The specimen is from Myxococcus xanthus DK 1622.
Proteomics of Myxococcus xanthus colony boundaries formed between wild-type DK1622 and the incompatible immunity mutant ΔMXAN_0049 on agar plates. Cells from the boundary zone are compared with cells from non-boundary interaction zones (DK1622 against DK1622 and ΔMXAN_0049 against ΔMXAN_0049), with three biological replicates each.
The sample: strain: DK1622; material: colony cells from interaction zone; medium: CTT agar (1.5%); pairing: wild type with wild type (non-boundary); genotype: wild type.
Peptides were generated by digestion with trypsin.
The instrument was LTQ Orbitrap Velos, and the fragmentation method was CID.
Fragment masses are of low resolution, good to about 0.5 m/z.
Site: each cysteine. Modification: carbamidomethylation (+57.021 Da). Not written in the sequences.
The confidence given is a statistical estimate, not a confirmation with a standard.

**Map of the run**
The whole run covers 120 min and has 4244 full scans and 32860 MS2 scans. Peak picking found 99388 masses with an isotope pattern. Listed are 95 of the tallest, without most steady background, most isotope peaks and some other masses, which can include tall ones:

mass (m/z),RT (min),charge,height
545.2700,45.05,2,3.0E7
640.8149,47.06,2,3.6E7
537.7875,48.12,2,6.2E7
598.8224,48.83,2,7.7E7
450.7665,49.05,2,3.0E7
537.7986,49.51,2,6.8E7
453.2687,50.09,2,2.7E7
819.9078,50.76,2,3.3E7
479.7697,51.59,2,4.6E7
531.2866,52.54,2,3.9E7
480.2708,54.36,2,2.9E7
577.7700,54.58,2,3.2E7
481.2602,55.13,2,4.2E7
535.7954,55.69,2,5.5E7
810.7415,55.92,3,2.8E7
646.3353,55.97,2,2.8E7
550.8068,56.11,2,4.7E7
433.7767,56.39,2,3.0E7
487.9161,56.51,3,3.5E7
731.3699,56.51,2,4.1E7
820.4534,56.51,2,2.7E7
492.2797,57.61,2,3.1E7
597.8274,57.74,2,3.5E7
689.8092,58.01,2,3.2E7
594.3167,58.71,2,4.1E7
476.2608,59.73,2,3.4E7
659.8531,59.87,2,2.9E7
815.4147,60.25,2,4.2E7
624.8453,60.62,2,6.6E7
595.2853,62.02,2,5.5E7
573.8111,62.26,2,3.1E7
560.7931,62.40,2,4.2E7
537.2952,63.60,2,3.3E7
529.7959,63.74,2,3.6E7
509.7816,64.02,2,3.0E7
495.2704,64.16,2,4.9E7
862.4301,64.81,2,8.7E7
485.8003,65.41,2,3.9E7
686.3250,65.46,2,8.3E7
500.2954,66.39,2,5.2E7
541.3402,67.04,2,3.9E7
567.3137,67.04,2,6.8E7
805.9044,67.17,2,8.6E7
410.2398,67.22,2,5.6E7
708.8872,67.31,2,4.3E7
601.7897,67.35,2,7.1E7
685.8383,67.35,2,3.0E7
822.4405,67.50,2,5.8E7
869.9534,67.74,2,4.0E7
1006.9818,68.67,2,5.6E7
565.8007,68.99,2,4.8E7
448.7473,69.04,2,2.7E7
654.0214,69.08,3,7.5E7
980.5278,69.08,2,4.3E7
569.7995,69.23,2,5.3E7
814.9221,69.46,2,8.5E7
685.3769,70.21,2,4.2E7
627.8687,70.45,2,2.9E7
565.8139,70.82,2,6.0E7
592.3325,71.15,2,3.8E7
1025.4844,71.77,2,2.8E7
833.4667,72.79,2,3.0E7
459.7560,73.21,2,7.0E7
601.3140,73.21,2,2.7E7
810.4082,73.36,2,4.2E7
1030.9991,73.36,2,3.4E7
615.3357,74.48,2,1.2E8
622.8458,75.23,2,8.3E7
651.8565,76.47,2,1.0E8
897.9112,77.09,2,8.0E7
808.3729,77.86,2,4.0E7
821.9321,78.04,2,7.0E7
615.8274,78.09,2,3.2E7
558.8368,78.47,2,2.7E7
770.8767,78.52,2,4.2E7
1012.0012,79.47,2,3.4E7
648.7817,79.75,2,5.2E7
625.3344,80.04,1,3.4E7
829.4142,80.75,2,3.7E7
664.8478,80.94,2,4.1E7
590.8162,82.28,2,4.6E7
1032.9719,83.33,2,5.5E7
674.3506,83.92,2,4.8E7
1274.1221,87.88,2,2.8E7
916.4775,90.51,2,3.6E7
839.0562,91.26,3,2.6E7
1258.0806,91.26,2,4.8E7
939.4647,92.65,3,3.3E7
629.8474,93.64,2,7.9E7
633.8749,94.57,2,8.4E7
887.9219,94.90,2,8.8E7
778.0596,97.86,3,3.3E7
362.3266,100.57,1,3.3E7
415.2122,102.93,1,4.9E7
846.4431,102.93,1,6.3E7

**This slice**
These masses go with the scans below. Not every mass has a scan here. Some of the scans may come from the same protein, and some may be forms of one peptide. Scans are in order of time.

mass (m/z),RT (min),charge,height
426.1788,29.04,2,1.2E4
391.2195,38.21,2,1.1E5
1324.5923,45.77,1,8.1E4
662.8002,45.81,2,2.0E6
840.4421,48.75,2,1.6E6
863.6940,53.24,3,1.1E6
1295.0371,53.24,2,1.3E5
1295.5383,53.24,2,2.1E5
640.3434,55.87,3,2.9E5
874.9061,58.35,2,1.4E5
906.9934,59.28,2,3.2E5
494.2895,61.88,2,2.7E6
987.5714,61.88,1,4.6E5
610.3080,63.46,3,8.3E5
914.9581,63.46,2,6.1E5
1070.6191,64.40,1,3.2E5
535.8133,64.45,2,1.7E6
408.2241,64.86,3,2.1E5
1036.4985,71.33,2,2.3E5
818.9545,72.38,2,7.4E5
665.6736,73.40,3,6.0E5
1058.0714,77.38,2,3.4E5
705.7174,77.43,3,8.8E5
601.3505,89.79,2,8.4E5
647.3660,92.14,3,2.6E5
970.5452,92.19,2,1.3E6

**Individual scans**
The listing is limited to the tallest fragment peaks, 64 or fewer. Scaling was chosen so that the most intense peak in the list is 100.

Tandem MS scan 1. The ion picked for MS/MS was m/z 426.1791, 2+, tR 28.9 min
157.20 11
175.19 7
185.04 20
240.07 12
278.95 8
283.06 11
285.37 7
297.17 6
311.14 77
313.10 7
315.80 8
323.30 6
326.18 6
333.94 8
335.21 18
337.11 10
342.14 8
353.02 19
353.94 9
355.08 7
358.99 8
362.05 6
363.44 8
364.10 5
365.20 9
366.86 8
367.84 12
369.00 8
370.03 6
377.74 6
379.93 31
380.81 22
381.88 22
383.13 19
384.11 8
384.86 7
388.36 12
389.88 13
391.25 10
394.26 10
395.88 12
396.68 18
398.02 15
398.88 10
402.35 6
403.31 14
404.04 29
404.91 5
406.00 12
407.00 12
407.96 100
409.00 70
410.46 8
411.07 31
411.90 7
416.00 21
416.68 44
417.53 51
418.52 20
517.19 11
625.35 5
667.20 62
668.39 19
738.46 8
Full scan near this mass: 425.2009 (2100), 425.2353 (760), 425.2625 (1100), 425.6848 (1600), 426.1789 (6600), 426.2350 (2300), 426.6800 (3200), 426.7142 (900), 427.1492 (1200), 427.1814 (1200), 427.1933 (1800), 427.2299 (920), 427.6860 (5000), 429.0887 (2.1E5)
Likeliest peptide: LAGCDCR
Match confidence: 0.50
Competing matches: none found
Protein: Lipoprotein (MXAN_1050, Q1DDG2), if the peptide is right
Fragment ions: a(2) or y(1)-H2O at 157.20 | y(1) at 175.19 | b(2) at 185.04 | y(2) at 335.21 | b(4) at 402.35 | precursor-H2O^2 at 417.53 | b(5) at 517.19 | y(5) at 667.20 | y(5) iso1 at 668.39

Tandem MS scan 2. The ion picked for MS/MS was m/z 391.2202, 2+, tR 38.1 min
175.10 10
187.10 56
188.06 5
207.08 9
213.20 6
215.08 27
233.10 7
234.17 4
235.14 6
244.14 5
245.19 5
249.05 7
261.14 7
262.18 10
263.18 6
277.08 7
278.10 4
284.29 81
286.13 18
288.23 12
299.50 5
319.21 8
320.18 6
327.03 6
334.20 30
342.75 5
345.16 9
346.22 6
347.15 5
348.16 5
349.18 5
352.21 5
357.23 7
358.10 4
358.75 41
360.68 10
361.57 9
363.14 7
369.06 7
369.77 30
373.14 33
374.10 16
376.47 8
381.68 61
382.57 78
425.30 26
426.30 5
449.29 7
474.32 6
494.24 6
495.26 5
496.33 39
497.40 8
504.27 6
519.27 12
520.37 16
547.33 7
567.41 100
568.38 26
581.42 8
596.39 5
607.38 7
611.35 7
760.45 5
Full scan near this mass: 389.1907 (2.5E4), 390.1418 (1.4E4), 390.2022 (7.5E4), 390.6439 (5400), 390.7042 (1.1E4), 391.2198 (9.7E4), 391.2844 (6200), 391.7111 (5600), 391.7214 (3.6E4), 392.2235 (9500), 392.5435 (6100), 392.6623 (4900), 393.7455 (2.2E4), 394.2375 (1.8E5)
Likeliest peptide: DVAAHLR
Match confidence: 0.95
Competing matches: VDAAHLR [0.05]
More than one peptide fits the precursor and some of the fragments.
Protein: Histidine ammonia-lyase (hutH, Q1D6R1)
Fragment ions under the best match: y(1) at 175.10 | a(2) at 187.10 | b(2) at 215.08 | y(5)^2 at 284.29 | b(3) at 286.13 | y(2) at 288.23 | y(6)^2 at 334.20 | b(4) at 357.23 | precursor-H2O^2 at 382.57 | y(3) at 425.30 | y(3) iso1 at 426.30 | b(5) at 494.24 | y(4) at 496.33 | y(4) iso1 at 497.40 | y(5) at 567.41 | y(5) iso1 at 568.38 | b(6) at 607.38

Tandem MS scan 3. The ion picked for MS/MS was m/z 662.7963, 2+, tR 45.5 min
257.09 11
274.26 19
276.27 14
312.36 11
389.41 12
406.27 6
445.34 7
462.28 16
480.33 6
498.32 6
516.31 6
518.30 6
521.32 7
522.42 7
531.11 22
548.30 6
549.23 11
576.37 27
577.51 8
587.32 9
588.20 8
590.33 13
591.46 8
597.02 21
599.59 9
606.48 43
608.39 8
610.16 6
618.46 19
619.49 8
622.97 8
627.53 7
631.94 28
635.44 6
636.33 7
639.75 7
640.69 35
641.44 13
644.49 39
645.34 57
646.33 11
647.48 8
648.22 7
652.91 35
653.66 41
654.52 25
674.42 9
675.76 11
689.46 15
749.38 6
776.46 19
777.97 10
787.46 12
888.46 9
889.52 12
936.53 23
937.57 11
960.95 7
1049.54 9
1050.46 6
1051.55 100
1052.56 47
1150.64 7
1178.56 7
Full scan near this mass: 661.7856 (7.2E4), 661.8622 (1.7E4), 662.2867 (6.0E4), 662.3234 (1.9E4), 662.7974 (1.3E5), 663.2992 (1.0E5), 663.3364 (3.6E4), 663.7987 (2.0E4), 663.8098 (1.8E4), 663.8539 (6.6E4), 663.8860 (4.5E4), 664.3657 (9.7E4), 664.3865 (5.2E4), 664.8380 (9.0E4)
Likeliest peptide: LCDCSINSVEK
Match confidence: 0.99
Competing matches: none found
Protein: Lipoprotein (MXAN_1050, Q1DDG2)
Fragment ions: b(2) at 274.26 | y(2) at 276.27 | y(4)-NH3 at 445.34 | y(4) at 462.28 | a(4) at 521.32 | b(4) at 549.23 | y(5) at 576.37 | y(5) iso1 at 577.51 | y(10)^2 at 606.48 | a(5) at 608.39 | b(5) at 636.33 | precursor-H2O^2 at 653.66 | y(6) at 689.46 | b(6) at 749.38 | y(7) at 776.46 | y(8) at 936.53 | y(8) iso1 at 937.57 | b(9) at 1049.54 | b(9) iso1 at 1050.46 | y(9) at 1051.55 | y(9) iso1 at 1052.56 | a(10) at 1150.64 | b(10) at 1178.56

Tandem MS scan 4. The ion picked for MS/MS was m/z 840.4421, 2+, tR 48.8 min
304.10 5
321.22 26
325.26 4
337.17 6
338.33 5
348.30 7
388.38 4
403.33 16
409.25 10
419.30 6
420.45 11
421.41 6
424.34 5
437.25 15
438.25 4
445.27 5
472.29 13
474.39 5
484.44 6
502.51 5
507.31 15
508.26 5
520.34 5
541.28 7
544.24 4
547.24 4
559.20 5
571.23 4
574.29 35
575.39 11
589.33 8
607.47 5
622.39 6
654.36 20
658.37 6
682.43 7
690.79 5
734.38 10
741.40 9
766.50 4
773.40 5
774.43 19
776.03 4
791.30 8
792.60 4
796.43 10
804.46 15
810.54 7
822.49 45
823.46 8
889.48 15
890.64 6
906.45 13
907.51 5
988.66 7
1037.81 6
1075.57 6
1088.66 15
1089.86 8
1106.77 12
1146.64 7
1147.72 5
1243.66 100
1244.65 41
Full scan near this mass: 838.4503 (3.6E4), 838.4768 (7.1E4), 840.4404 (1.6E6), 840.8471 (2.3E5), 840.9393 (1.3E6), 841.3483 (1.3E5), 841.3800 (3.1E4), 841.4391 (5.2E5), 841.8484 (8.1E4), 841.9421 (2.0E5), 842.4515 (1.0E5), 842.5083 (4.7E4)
Likeliest peptide: VLSHPASVDSIPSSAGR
Match confidence: 0.99
Competing matches: none found
Protein: Histidine ammonia-lyase (hutH, Q1D6R1)
Fragment ions: a(4) at 409.25 | b(4)-H2O at 419.30 | b(4) at 437.25 | b(4) iso1 at 438.25 | y(6) at 574.29 | y(6) iso1 at 575.39 | y(13)^2 at 622.39 | y(15)^2 at 734.38 | b(8)-H2O at 773.40 | y(8) at 774.43 | y(9) at 889.48 | y(9) iso1 at 890.64 | b(9) at 906.45 | b(9) iso1 at 907.51 | y(10) at 988.66 | y(11) at 1075.57 | b(11)-H2O at 1088.66 | b(11)-H2O iso1 at 1089.86 | y(12) at 1146.64 | y(12) iso1 at 1147.72 | y(13) at 1243.66 | y(13) iso1 at 1244.65

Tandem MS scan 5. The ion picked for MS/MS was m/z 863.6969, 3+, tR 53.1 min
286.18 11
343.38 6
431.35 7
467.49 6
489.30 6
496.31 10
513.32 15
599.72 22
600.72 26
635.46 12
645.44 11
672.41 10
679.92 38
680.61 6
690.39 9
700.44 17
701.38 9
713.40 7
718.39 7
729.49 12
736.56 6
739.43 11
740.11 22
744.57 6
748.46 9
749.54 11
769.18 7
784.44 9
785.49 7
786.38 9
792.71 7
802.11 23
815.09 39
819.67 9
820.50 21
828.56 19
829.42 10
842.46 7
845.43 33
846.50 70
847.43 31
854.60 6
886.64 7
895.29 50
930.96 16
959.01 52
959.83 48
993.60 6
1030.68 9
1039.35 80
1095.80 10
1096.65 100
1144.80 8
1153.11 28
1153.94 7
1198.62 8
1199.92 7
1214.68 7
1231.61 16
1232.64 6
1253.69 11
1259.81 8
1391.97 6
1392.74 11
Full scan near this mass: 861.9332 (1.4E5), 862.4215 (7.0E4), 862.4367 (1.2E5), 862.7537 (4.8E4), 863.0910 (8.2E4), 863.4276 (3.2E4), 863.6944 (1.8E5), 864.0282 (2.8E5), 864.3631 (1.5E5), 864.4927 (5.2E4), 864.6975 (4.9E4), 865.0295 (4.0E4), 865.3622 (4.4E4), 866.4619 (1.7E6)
Likeliest peptide: ADVLNCGACGNVCPDVQTCHEGR
Match confidence: 0.99
Competing matches: none found
Protein: Lipoprotein (MXAN_6577, Q1CY24)
Fragment ions: b(3) at 286.18 | b(5)-NH3 at 496.31 | b(5) at 513.32 | y(10)^2 at 599.72 | a(6) at 645.44 | y(11)^2 at 679.92 | b(7)-NH3 at 713.40 | y(12)^2 at 729.49 | b(8)-NH3 at 784.44 | y(13)^2 at 786.38 | y(21)^3 or b(15)^2 at 802.11 | y(14)^2 at 815.09 | y(15)^2 at 895.29 | y(17)^2 at 959.01 | y(18)^2 at 1039.35 | y(19)^2 at 1095.80 | y(10) at 1198.62 | b(12) at 1231.61 | b(12) iso1 at 1232.64 | y(22)^2 at 1259.81

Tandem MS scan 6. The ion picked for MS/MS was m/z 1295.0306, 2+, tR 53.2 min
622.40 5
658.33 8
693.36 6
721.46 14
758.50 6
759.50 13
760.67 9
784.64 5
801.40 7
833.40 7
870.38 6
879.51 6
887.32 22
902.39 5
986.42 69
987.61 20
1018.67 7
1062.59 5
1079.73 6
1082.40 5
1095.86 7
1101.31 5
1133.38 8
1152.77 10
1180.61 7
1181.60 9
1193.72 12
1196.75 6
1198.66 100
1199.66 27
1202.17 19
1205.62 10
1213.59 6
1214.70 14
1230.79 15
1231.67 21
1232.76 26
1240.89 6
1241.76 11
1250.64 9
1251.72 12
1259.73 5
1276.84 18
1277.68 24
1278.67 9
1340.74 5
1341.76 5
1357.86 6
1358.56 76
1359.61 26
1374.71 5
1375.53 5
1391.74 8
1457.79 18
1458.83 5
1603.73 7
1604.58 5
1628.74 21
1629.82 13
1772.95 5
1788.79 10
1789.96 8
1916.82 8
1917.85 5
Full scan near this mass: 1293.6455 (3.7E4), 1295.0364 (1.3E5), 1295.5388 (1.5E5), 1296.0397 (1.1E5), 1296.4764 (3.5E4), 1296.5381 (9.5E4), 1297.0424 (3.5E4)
The same neutral mass as scan 5, in a different charge state and at about the same time. Recurring here: that scan's b(12), y(10) and y(22)^2.
Likeliest peptide: ADVLNCGACGNVCPDVQTCHEGR
Match confidence: 0.99
Competing matches: none found
Protein: Lipoprotein (MXAN_6577, Q1CY24)
Fragment ions: y(5) at 658.33 | y(6) at 759.50 | b(8) at 801.40 | y(7)-NH3 at 870.38 | y(7) at 887.32 | y(8) at 986.42 | y(8) iso1 at 987.61 | b(10) at 1018.67 | y(20)^2 at 1152.77 | y(10)-H2O at 1180.61 | y(10)-NH3 at 1181.60 | y(10) at 1198.66 | y(10) iso1 at 1199.66 | y(21)^2 at 1202.17 | b(12)-H2O at 1213.59 | b(12)-NH3 at 1214.70 | b(12) at 1231.67 | y(22)-H2O^2 at 1250.64 | y(22)^2 at 1259.73 | y(11)-H2O at 1340.74 | y(11) at 1358.56 | y(11) iso1 at 1359.61 | b(13)-NH3 at 1374.71 | b(13) at 1391.74 | y(12) at 1457.79 | y(12) iso1 at 1458.83 | b(15) at 1603.73 | b(15) iso1 at 1604.58 | y(14) at 1628.74 | y(14) iso1 at 1629.82 | y(15) at 1788.79 | y(15) iso1 at 1789.96 | y(17) at 1916.82 | y(17) iso1 at 1917.85

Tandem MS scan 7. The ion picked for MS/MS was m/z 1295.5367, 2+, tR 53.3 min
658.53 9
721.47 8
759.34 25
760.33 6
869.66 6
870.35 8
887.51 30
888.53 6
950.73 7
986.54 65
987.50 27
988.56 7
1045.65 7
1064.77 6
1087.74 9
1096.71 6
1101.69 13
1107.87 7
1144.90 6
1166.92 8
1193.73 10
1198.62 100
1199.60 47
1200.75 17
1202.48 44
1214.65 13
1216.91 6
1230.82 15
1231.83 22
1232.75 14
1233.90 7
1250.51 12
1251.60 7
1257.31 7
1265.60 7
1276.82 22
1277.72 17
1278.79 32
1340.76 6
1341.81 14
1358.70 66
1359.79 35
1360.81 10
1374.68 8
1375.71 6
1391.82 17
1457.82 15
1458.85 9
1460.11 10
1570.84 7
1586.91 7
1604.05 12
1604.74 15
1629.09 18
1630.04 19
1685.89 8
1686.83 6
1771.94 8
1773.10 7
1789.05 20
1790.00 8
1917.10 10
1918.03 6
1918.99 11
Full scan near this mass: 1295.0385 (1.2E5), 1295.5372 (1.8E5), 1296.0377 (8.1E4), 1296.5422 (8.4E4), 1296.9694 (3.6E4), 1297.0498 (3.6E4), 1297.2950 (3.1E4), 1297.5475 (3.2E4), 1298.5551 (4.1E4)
Likeliest peptide: ADVLN[Deamidated]CGACGNVCPDVQTCHEGR
Match confidence: 0.45
Competing matches: ADVLNCGACGN[Deamidated]VCPDVQTCHEGR [0.35]; ADVLNCGACGNVCPDVQTCHEGR isolated at M+1 [0.10]
Protein: Lipoprotein (MXAN_6577, Q1CY24)
Fragment ions under the best match: y(5) at 658.53 | y(6) at 759.34 | y(6) iso1 at 760.33 | y(7)-H2O at 869.66 | y(7)-NH3 at 870.35 | y(7) at 887.51 | y(7) iso1 at 888.53 | y(8) at 986.54 | y(8) iso1 at 987.50 | y(19)-H2O^2 at 1087.74 | y(19)^2 at 1096.71 | y(9) at 1101.69 | y(21)-H2O^2 at 1193.73 | y(10) at 1198.62 | y(10) iso1 at 1199.60 | y(21)^2 at 1202.48 | b(12)-H2O at 1214.65 | y(11)-H2O at 1340.76 | y(11) at 1358.70 | y(11) iso1 at 1359.79 | b(13)-H2O at 1374.68 | y(12) at 1457.82 | y(12) iso1 at 1458.85 | b(15)-H2O at 1586.91 | b(15) at 1604.74 | b(16)-H2O at 1685.89 | y(15)-NH3 at 1771.94 | y(15)-NH3 iso1 at 1773.10 | y(15) at 1789.05 | y(15) iso1 at 1790.00 | y(17) at 1917.10 | y(17) iso1 at 1918.03

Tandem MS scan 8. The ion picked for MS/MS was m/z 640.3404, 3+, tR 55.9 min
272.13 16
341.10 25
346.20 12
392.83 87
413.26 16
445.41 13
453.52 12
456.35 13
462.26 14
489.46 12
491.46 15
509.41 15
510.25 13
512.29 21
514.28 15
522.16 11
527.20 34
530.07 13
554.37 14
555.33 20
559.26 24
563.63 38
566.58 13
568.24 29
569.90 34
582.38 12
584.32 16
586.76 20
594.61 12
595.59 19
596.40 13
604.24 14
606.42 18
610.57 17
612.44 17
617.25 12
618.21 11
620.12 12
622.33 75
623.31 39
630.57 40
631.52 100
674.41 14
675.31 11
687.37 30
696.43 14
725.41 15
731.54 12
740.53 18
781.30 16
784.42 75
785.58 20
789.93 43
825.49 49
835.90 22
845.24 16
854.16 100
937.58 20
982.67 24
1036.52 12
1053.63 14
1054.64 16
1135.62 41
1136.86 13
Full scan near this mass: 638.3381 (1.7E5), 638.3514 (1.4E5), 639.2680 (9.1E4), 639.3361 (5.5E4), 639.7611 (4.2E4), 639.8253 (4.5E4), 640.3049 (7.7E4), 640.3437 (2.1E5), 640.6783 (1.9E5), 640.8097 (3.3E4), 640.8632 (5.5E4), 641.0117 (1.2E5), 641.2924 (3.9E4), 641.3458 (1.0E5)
Likeliest peptide: LVQVERPDPTPGPMQVR
Match confidence: 0.99
Competing matches: none found
Protein: Oxidoreductase, zinc-binding dehydrogenase family (MXAN_2314, Q1D9Y9)
Fragment ions: b(3) at 341.10 | y(7)^2 at 392.83 | y(14)^3 at 527.20 | b(10)^2 at 568.24 | y(15)^3 at 569.90 | y(5) at 630.57 | y(6) at 687.37 | b(6) at 725.41 | y(13)^2 at 740.53 | y(7) at 784.42 | y(7) iso1 at 785.58 | y(14)^2 at 789.93 | y(15)^2 at 854.16 | b(8) at 937.58 | y(9) at 982.67 | b(10) at 1135.62

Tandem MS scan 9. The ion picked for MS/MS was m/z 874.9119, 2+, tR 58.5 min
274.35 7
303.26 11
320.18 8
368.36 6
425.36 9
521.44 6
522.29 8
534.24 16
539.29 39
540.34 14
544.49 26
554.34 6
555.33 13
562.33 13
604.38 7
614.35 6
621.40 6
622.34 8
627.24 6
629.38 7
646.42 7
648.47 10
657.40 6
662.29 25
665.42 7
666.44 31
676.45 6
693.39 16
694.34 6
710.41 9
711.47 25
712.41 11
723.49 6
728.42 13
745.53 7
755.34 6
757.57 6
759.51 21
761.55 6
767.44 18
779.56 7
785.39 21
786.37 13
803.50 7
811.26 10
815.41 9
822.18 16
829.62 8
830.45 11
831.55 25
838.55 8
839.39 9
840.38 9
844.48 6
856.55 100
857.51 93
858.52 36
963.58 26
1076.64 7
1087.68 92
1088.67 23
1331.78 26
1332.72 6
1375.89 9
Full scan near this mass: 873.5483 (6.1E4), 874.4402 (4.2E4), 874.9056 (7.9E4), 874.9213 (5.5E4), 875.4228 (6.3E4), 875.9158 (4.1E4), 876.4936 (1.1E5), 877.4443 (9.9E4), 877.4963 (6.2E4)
Likeliest peptide: AGCEPGTLGCNLSVASR
Match confidence: 0.45
Competing matches: none found
Protein: Lipoprotein (MXAN_6577, Q1CY24), if the peptide is right
Fragment ions: b(6)-H2O at 554.34 | y(6)-H2O at 614.35 | y(13)-H2O^2 at 657.40 | y(13)^2 at 666.44 | y(7)-H2O at 728.42 | y(15)^2 at 811.26 | a(9) at 815.41 | y(16)^2 at 839.39 | y(9) at 963.58 | y(10) at 1076.64 | y(13) at 1331.78 | y(13) iso1 at 1332.72

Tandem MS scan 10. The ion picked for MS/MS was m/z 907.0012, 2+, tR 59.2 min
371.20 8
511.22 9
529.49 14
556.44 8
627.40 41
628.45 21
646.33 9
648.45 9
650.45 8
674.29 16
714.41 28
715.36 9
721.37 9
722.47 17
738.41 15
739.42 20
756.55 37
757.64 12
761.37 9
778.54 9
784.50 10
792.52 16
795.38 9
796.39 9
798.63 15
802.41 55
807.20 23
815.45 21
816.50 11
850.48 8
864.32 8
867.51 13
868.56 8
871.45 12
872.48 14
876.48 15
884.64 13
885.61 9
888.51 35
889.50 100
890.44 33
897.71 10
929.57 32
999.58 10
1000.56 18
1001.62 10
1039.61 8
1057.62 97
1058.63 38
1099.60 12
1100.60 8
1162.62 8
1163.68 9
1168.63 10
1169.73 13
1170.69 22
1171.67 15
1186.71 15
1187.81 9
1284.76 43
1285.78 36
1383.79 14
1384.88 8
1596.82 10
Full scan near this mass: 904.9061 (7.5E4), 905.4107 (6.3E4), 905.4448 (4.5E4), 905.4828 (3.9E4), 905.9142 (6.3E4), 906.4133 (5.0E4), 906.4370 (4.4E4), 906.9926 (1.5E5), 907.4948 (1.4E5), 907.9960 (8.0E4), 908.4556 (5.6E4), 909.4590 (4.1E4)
Likeliest peptide: TVTQVNLGANTSPQALAK
Match confidence: 0.99
Competing matches: none found
Protein: Lipoprotein (MXAN_6577, Q1CY24)
Fragment ions: b(5) or y(11)^2 at 529.49 | y(6) at 627.40 | y(6) iso1 at 628.45 | y(7) at 714.41 | y(7) iso1 at 715.36 | b(7)-H2O at 738.41 | b(7)-NH3 at 739.42 | b(7) or y(15)^2 at 756.55 | b(8)-NH3 at 796.39 | y(16)^2 at 807.20 | y(8) at 815.45 | y(8) iso1 at 816.50 | b(9)-NH3 at 867.51 | b(9)-NH3 iso1 at 868.56 | b(9) at 884.64 | y(9) at 929.57 | y(10) at 1000.56 | y(10) iso1 at 1001.62 | y(11)-H2O at 1039.61 | y(11) at 1057.62 | y(11) iso1 at 1058.63 | b(11) at 1099.60 | b(11) iso1 at 1100.60 | b(12)-H2O at 1168.63 | y(12) at 1170.69 | y(12) iso1 at 1171.67 | b(12) at 1186.71 | b(12) iso1 at 1187.81 | y(13) at 1284.76 | y(13) iso1 at 1285.78 | y(14) at 1383.79 | y(14) iso1 at 1384.88

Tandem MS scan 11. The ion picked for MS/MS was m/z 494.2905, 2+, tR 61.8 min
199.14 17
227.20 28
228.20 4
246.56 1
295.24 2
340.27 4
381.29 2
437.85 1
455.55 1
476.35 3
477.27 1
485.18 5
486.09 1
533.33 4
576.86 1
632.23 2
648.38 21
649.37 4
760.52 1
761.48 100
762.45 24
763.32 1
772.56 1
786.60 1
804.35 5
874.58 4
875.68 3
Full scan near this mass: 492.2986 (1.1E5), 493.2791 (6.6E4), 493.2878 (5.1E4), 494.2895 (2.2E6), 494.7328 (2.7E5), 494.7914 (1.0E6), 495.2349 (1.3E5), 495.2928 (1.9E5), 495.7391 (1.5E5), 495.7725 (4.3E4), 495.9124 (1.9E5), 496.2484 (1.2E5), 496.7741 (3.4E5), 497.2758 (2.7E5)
Likeliest peptide: ILIDGDTLK
Match confidence: 0.99
Competing matches: none found
Protein: Histidine ammonia-lyase (hutH, Q1D6R1)
Fragment ions: a(2) at 199.14 | b(2) at 227.20 | b(3) at 340.27 | y(4) at 476.35 | y(5) at 533.33 | y(6) at 648.38 | y(6) iso1 at 649.37 | y(7) at 761.48 | y(7) iso1 at 762.45 | y(8) at 874.58 | y(8) iso1 at 875.68

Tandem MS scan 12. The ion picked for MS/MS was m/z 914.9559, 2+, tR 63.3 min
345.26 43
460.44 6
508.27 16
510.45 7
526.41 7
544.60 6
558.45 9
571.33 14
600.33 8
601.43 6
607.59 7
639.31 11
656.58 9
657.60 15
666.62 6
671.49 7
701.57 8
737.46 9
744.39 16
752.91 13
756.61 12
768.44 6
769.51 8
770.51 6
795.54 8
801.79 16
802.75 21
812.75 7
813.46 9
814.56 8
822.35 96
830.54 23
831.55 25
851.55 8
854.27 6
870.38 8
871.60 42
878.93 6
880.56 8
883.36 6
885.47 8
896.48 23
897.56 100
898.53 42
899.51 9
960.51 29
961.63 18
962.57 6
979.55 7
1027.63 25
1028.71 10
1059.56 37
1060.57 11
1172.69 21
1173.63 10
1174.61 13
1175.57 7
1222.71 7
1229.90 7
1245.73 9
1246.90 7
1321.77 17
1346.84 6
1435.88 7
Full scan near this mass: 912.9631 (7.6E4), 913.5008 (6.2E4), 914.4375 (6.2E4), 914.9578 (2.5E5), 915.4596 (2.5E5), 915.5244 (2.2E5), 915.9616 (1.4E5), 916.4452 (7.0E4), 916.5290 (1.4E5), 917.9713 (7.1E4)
Likeliest peptide: ILVDSELVESHVNCSK
Match confidence: 0.99
Competing matches: none found
Protein: Histidine ammonia-lyase (hutH, Q1D6R1)
Fragment ions: y(4) at 508.27 | b(5)-H2O at 510.45 | b(6)-H2O at 639.31 | b(6) at 657.60 | y(6) at 744.39 | b(7) at 770.51 | y(7)-H2O at 813.46 | y(7) at 831.55 | b(8)-H2O at 851.55 | y(8) at 960.51 | y(8) iso1 at 961.63 | y(9) at 1059.56 | y(9) iso1 at 1060.57 | y(10) at 1172.69 | y(10) iso1 at 1173.63 | b(11) at 1222.71 | b(12) at 1321.77 | b(13) at 1435.88

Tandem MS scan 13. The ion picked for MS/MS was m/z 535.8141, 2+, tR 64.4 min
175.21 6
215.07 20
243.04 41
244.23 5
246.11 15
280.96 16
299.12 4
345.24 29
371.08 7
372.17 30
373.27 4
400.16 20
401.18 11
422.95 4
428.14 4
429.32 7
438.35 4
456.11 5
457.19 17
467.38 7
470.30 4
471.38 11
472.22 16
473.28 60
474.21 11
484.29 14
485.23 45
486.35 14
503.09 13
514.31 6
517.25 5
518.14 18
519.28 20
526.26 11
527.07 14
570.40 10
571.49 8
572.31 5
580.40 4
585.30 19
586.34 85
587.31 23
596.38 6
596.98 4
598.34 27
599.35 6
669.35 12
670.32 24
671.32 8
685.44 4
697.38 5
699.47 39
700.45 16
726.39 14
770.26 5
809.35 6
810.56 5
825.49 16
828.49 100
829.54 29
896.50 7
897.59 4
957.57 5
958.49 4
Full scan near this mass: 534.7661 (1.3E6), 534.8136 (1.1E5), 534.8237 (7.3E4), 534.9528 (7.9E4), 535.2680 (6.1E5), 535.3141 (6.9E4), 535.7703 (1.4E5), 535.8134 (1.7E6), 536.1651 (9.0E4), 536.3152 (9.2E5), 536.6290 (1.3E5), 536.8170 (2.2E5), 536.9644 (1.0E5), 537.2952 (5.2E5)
Likeliest peptide: LEEILQVAR
Match confidence: 0.99
Competing matches: none found
Protein: Histidine ammonia-lyase (hutH, Q1D6R1)
Fragment ions: y(1) at 175.21 | a(2) at 215.07 | b(2) at 243.04 | y(2) at 246.11 | y(3) at 345.24 | b(3) at 372.17 | b(3) iso1 at 373.27 | b(4)-H2O at 467.38 | y(4) at 473.28 | y(4) iso1 at 474.21 | b(4) at 485.23 | b(4) iso1 at 486.35 | precursor-H2O^2 at 527.07 | b(5)-H2O at 580.40 | y(5) at 586.34 | y(5) iso1 at 587.31 | b(5) at 598.34 | b(5) iso1 at 599.35 | y(6) at 699.47 | y(6) iso1 at 700.45 | b(6) at 726.39 | b(7) at 825.49 | y(7) at 828.49 | y(7) iso1 at 829.54 | b(8) at 896.50 | b(8) iso1 at 897.59 | y(8) at 957.57 | y(8) iso1 at 958.49

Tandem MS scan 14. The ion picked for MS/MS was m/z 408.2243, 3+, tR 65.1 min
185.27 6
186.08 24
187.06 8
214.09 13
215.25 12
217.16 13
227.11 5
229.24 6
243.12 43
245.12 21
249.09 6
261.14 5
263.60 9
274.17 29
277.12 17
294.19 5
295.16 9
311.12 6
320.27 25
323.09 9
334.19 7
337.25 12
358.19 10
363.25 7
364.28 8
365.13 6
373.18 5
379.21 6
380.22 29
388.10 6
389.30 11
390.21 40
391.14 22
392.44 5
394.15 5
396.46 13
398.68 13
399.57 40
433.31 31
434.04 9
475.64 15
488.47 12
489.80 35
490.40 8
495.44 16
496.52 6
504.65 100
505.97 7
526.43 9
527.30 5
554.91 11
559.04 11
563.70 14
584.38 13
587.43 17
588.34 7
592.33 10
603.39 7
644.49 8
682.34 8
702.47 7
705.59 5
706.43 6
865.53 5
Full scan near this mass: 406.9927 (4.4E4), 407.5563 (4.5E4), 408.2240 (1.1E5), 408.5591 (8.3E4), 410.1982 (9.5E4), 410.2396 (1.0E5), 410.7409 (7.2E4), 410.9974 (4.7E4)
Likeliest peptide: PFIPEIHDVR
Match confidence: 0.99
Competing matches: none found
Protein: Histidine ammonia-lyase (hutH, Q1D6R1)
Fragment ions: y(5)^3 at 214.09 | a(2) at 217.16 | b(2)-H2O at 227.11 | b(2) at 245.12 | y(4)^2 at 263.60 | y(2) at 274.17 | y(5)^2 at 320.27 | b(3) at 358.19 | y(3) at 389.30 | y(7)^2 at 433.31 | b(8)^2 at 475.64 | y(8)^2 at 489.80 | y(4) at 526.43 | y(9)^2 at 563.70 | b(5) at 584.38 | y(7) at 865.53

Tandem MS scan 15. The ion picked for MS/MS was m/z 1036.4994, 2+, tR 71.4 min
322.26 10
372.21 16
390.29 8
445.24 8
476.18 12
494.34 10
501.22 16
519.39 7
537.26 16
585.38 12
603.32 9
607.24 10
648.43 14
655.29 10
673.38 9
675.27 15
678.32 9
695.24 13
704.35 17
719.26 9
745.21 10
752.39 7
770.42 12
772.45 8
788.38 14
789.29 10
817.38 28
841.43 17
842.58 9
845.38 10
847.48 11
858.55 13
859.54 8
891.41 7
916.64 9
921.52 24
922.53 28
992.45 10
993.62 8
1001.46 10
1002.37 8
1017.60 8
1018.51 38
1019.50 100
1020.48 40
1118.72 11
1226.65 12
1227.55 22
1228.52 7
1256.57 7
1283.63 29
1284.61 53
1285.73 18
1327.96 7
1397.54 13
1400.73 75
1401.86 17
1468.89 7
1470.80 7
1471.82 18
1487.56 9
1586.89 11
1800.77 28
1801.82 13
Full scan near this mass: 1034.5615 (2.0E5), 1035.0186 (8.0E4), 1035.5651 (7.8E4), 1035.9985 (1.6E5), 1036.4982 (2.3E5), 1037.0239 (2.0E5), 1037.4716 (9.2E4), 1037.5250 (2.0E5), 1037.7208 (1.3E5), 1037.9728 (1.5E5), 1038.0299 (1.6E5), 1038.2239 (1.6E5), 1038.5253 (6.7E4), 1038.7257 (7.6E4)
Likeliest peptide: unknown

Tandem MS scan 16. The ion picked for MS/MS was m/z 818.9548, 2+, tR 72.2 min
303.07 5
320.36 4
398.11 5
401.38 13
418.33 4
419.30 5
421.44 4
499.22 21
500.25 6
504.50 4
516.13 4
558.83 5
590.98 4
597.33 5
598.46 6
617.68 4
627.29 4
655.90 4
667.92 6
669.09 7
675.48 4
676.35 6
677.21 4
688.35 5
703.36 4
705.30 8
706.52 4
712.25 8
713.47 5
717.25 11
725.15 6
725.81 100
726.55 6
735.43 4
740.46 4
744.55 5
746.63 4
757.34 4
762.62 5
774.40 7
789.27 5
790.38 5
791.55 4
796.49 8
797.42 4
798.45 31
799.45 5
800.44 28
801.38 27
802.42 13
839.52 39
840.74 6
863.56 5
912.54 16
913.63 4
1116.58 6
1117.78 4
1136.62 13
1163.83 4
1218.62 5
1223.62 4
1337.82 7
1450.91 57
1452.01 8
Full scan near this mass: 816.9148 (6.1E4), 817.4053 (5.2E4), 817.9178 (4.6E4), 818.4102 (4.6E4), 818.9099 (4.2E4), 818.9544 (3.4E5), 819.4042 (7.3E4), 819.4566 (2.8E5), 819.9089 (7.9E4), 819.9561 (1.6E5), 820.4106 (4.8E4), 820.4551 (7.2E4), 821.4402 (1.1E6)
Likeliest peptide: RVEQLVNPSLSNLPA
Match confidence: 0.99
Competing matches: none found
Protein: Histidine ammonia-lyase (hutH, Q1D6R1)
Fragment ions: y(6)-NH3 at 597.33 | a(5) at 598.46 | b(13)^2 or b(6) at 725.81 | y(8) at 798.45 | y(8) iso1 at 799.45 | b(7) at 839.52 | y(9) at 912.54 | y(9) iso1 at 913.63 | b(10) at 1136.62 | b(11) at 1223.62 | b(12) at 1337.82 | b(13) at 1450.91 | b(13) iso1 at 1452.01

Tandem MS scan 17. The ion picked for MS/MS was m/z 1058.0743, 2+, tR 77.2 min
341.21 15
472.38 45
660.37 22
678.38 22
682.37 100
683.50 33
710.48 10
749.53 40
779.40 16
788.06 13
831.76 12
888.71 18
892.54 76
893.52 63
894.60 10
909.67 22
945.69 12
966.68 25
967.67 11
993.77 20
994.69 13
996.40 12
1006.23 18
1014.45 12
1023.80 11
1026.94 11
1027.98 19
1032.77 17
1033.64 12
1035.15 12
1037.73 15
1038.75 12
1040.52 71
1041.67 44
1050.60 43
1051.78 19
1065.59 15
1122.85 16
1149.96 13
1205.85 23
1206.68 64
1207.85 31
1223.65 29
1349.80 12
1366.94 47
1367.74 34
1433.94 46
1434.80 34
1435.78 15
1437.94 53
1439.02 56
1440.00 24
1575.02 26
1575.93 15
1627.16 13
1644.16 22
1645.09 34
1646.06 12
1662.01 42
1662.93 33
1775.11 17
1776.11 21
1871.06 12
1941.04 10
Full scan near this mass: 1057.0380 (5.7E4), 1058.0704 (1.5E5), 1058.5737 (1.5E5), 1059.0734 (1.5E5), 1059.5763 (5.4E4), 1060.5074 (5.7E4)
Likeliest peptide: NLILSHACGVGTPLPLPEAR
Match confidence: 0.99
Competing matches: none found
Protein: Histidine ammonia-lyase (hutH, Q1D6R1)
Fragment ions: b(3) at 341.21 | y(4) at 472.38 | b(6)-H2O at 660.37 | b(6) at 678.38 | y(6) at 682.37 | y(6) iso1 at 683.50 | b(7) at 749.53 | y(15)^2 at 788.06 | y(16)^2 at 831.76 | y(8) at 892.54 | b(8) at 909.67 | b(9) at 966.68 | b(9) iso1 at 967.67 | y(9) at 993.77 | y(9) iso1 at 994.69 | y(10)-H2O at 1032.77 | y(10)-H2O iso1 at 1033.64 | y(10) at 1050.60 | y(10) iso1 at 1051.78 | b(10) at 1065.59 | b(11) at 1122.85 | y(11) at 1149.96 | b(12)-H2O at 1205.85 | y(12) at 1206.68 | y(12) iso1 at 1207.85 | b(12) at 1223.65 | y(13)-NH3 at 1349.80 | y(13) at 1366.94 | y(13) iso1 at 1367.74 | b(14) at 1433.94 | b(14) iso1 at 1434.80 | y(14) at 1437.94 | y(14) iso1 at 1439.02 | y(15) at 1575.02 | y(15) iso1 at 1575.93 | b(16) at 1644.16 | y(16) at 1662.01 | y(16) iso1 at 1662.93 | y(17) at 1775.11 | y(17) iso1 at 1776.11 | y(18)-NH3 at 1871.06 | b(19) at 1941.04

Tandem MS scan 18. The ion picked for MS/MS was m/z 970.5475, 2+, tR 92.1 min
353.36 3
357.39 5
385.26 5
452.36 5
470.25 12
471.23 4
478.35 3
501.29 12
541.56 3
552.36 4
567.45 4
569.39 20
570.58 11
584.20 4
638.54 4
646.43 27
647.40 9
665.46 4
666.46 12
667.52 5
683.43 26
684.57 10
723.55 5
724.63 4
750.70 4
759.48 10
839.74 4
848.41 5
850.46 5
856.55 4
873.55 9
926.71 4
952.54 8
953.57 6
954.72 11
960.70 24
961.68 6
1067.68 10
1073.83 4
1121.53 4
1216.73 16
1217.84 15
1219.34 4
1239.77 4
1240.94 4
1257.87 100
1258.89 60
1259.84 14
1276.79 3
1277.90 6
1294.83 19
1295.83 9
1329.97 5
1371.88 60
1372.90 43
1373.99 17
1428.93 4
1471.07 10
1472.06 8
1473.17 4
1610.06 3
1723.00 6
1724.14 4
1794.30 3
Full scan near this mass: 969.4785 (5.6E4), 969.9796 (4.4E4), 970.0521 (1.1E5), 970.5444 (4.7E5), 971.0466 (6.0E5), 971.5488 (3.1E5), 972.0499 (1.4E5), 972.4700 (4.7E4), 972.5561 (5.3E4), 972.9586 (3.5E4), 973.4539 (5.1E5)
Likeliest peptide: VEQLVNPSLSNLPAFLAK
Match confidence: 0.99
Competing matches: none found
Protein: Histidine ammonia-lyase (hutH, Q1D6R1)
Fragment ions: b(3) at 357.39 | b(4)-H2O at 452.36 | b(4) at 470.25 | b(4) iso1 at 471.23 | y(4) at 478.35 | a(5) at 541.56 | b(5)-NH3 at 552.36 | b(5) at 569.39 | y(6) at 646.43 | y(6) iso1 at 647.40 | b(6)-H2O at 665.46 | b(6)-NH3 at 666.46 | b(6)-NH3 iso1 at 667.52 | b(6) at 683.43 | b(6) iso1 at 684.57 | y(7) at 759.48 | a(8) at 839.74 | b(8)-NH3 at 850.46 | y(8) at 873.55 | a(9) at 952.54 | y(9) at 960.70 | b(10) at 1067.68 | y(10) at 1073.83 | y(12)-H2O at 1239.77 | y(12)-H2O iso1 at 1240.94 | y(12) at 1257.87 | y(12) iso1 at 1258.89 | b(12)-H2O at 1276.79 | b(12)-NH3 at 1277.90 | b(12) at 1294.83 | b(12) iso1 at 1295.83 | y(13) at 1371.88 | y(13) iso1 at 1372.90 | y(14) at 1471.07 | y(14) iso1 at 1472.06 | b(15) at 1610.06 | b(16) at 1723.00 | b(16) iso1 at 1724.14 | b(17) at 1794.30

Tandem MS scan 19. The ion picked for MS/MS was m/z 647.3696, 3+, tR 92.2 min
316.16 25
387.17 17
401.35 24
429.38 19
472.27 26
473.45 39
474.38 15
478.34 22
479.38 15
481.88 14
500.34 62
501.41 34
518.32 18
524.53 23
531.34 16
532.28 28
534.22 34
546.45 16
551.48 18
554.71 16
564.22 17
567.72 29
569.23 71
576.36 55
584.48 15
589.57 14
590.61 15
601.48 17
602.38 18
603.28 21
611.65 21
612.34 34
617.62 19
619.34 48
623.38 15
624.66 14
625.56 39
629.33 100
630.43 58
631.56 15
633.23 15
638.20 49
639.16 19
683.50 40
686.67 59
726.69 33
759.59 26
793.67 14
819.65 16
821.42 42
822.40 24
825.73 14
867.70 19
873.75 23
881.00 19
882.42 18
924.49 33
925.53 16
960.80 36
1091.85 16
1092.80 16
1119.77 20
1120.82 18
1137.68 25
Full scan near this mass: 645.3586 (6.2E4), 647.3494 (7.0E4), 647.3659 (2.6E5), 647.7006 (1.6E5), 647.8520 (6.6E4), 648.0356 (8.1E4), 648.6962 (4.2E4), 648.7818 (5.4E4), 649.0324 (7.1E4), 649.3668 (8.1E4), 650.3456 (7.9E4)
The same neutral mass as scan 18, in a different charge state and at about the same time. Shared peaks include scan 18's b(5), b(6), y(4), y(7), y(8) and y(9).
Likeliest peptide: VEQLVNPSLSNLPAFLAK
Match confidence: 0.90
Competing matches: none found
Protein: Histidine ammonia-lyase (hutH, Q1D6R1)
Fragment ions: y(4) at 478.34 | y(5)-H2O at 531.34 | b(10)^2 at 534.22 | b(5)-H2O at 551.48 | b(5) at 569.23 | y(12)^2 at 629.33 | b(6) at 683.50 | y(13)^2 at 686.67 | y(7) at 759.59 | b(8) at 867.70 | y(8) at 873.75 | y(9) at 960.80

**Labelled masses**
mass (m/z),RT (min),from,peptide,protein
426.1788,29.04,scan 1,LAGCDCR (uncertain),"Lipoprotein (Q1DDG2), if the peptide is right"
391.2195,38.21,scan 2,DVAAHLR,hutH
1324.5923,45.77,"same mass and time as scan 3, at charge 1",LCDCSINSVEK,Lipoprotein (Q1DDG2)
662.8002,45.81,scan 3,LCDCSINSVEK,Lipoprotein (Q1DDG2)
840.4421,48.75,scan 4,VLSHPASVDSIPSSAGR,hutH
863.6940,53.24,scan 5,ADVLNCGACGNVCPDVQTCHEGR,Lipoprotein (Q1CY24)
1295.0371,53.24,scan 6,ADVLNCGACGNVCPDVQTCHEGR,Lipoprotein (Q1CY24)
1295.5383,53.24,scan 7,ADVLN[Deamidated]CGACGNVCPDVQTCHEGR (modification uncertain),Lipoprotein (Q1CY24)
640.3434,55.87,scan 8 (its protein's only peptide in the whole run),LVQVERPDPTPGPMQVR,"Oxidoreductase, zinc-binding dehydrogenase family (Q1D9Y9) (rests on one peptide)"
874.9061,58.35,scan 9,AGCEPGTLGCNLSVASR (only a guess),"Lipoprotein (Q1CY24), if the peptide is right"
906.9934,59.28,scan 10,TVTQVNLGANTSPQALAK,Lipoprotein (Q1CY24)
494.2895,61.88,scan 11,ILIDGDTLK,hutH
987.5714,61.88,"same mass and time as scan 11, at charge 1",ILIDGDTLK,hutH
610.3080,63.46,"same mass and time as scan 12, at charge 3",ILVDSELVESHVNCSK,hutH
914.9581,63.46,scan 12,ILVDSELVESHVNCSK,hutH
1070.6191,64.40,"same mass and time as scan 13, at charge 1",LEEILQVAR,hutH
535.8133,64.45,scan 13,LEEILQVAR,hutH
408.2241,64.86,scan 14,PFIPEIHDVR,hutH
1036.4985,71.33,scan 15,not assigned,-
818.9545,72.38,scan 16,RVEQLVNPSLSNLPA,hutH
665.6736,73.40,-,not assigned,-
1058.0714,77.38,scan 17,NLILSHACGVGTPLPLPEAR,hutH
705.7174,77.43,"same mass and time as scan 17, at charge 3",NLILSHACGVGTPLPLPEAR,hutH
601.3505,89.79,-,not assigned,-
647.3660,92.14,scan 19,VEQLVNPSLSNLPAFLAK,hutH
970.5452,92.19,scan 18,VEQLVNPSLSNLPAFLAK,hutH

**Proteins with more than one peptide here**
- Scans 2, 4, 11, 12, 13, 14, 16, 17, 18 and 19: 9 peptides of Histidine ammonia-lyase (hutH, Q1D6R1). These scans cover residues 6-23, 81-100, 238-247, 254-260, 262-277, 357-375 and 399-415 of its 508 residues.
- Scans 5, 6, 7 and 10: 2 peptides of Lipoprotein (MXAN_6577, Q1CY24). These scans cover residues 136-158 and 275-292 of its 538 residues. Scan 9 may belong here too.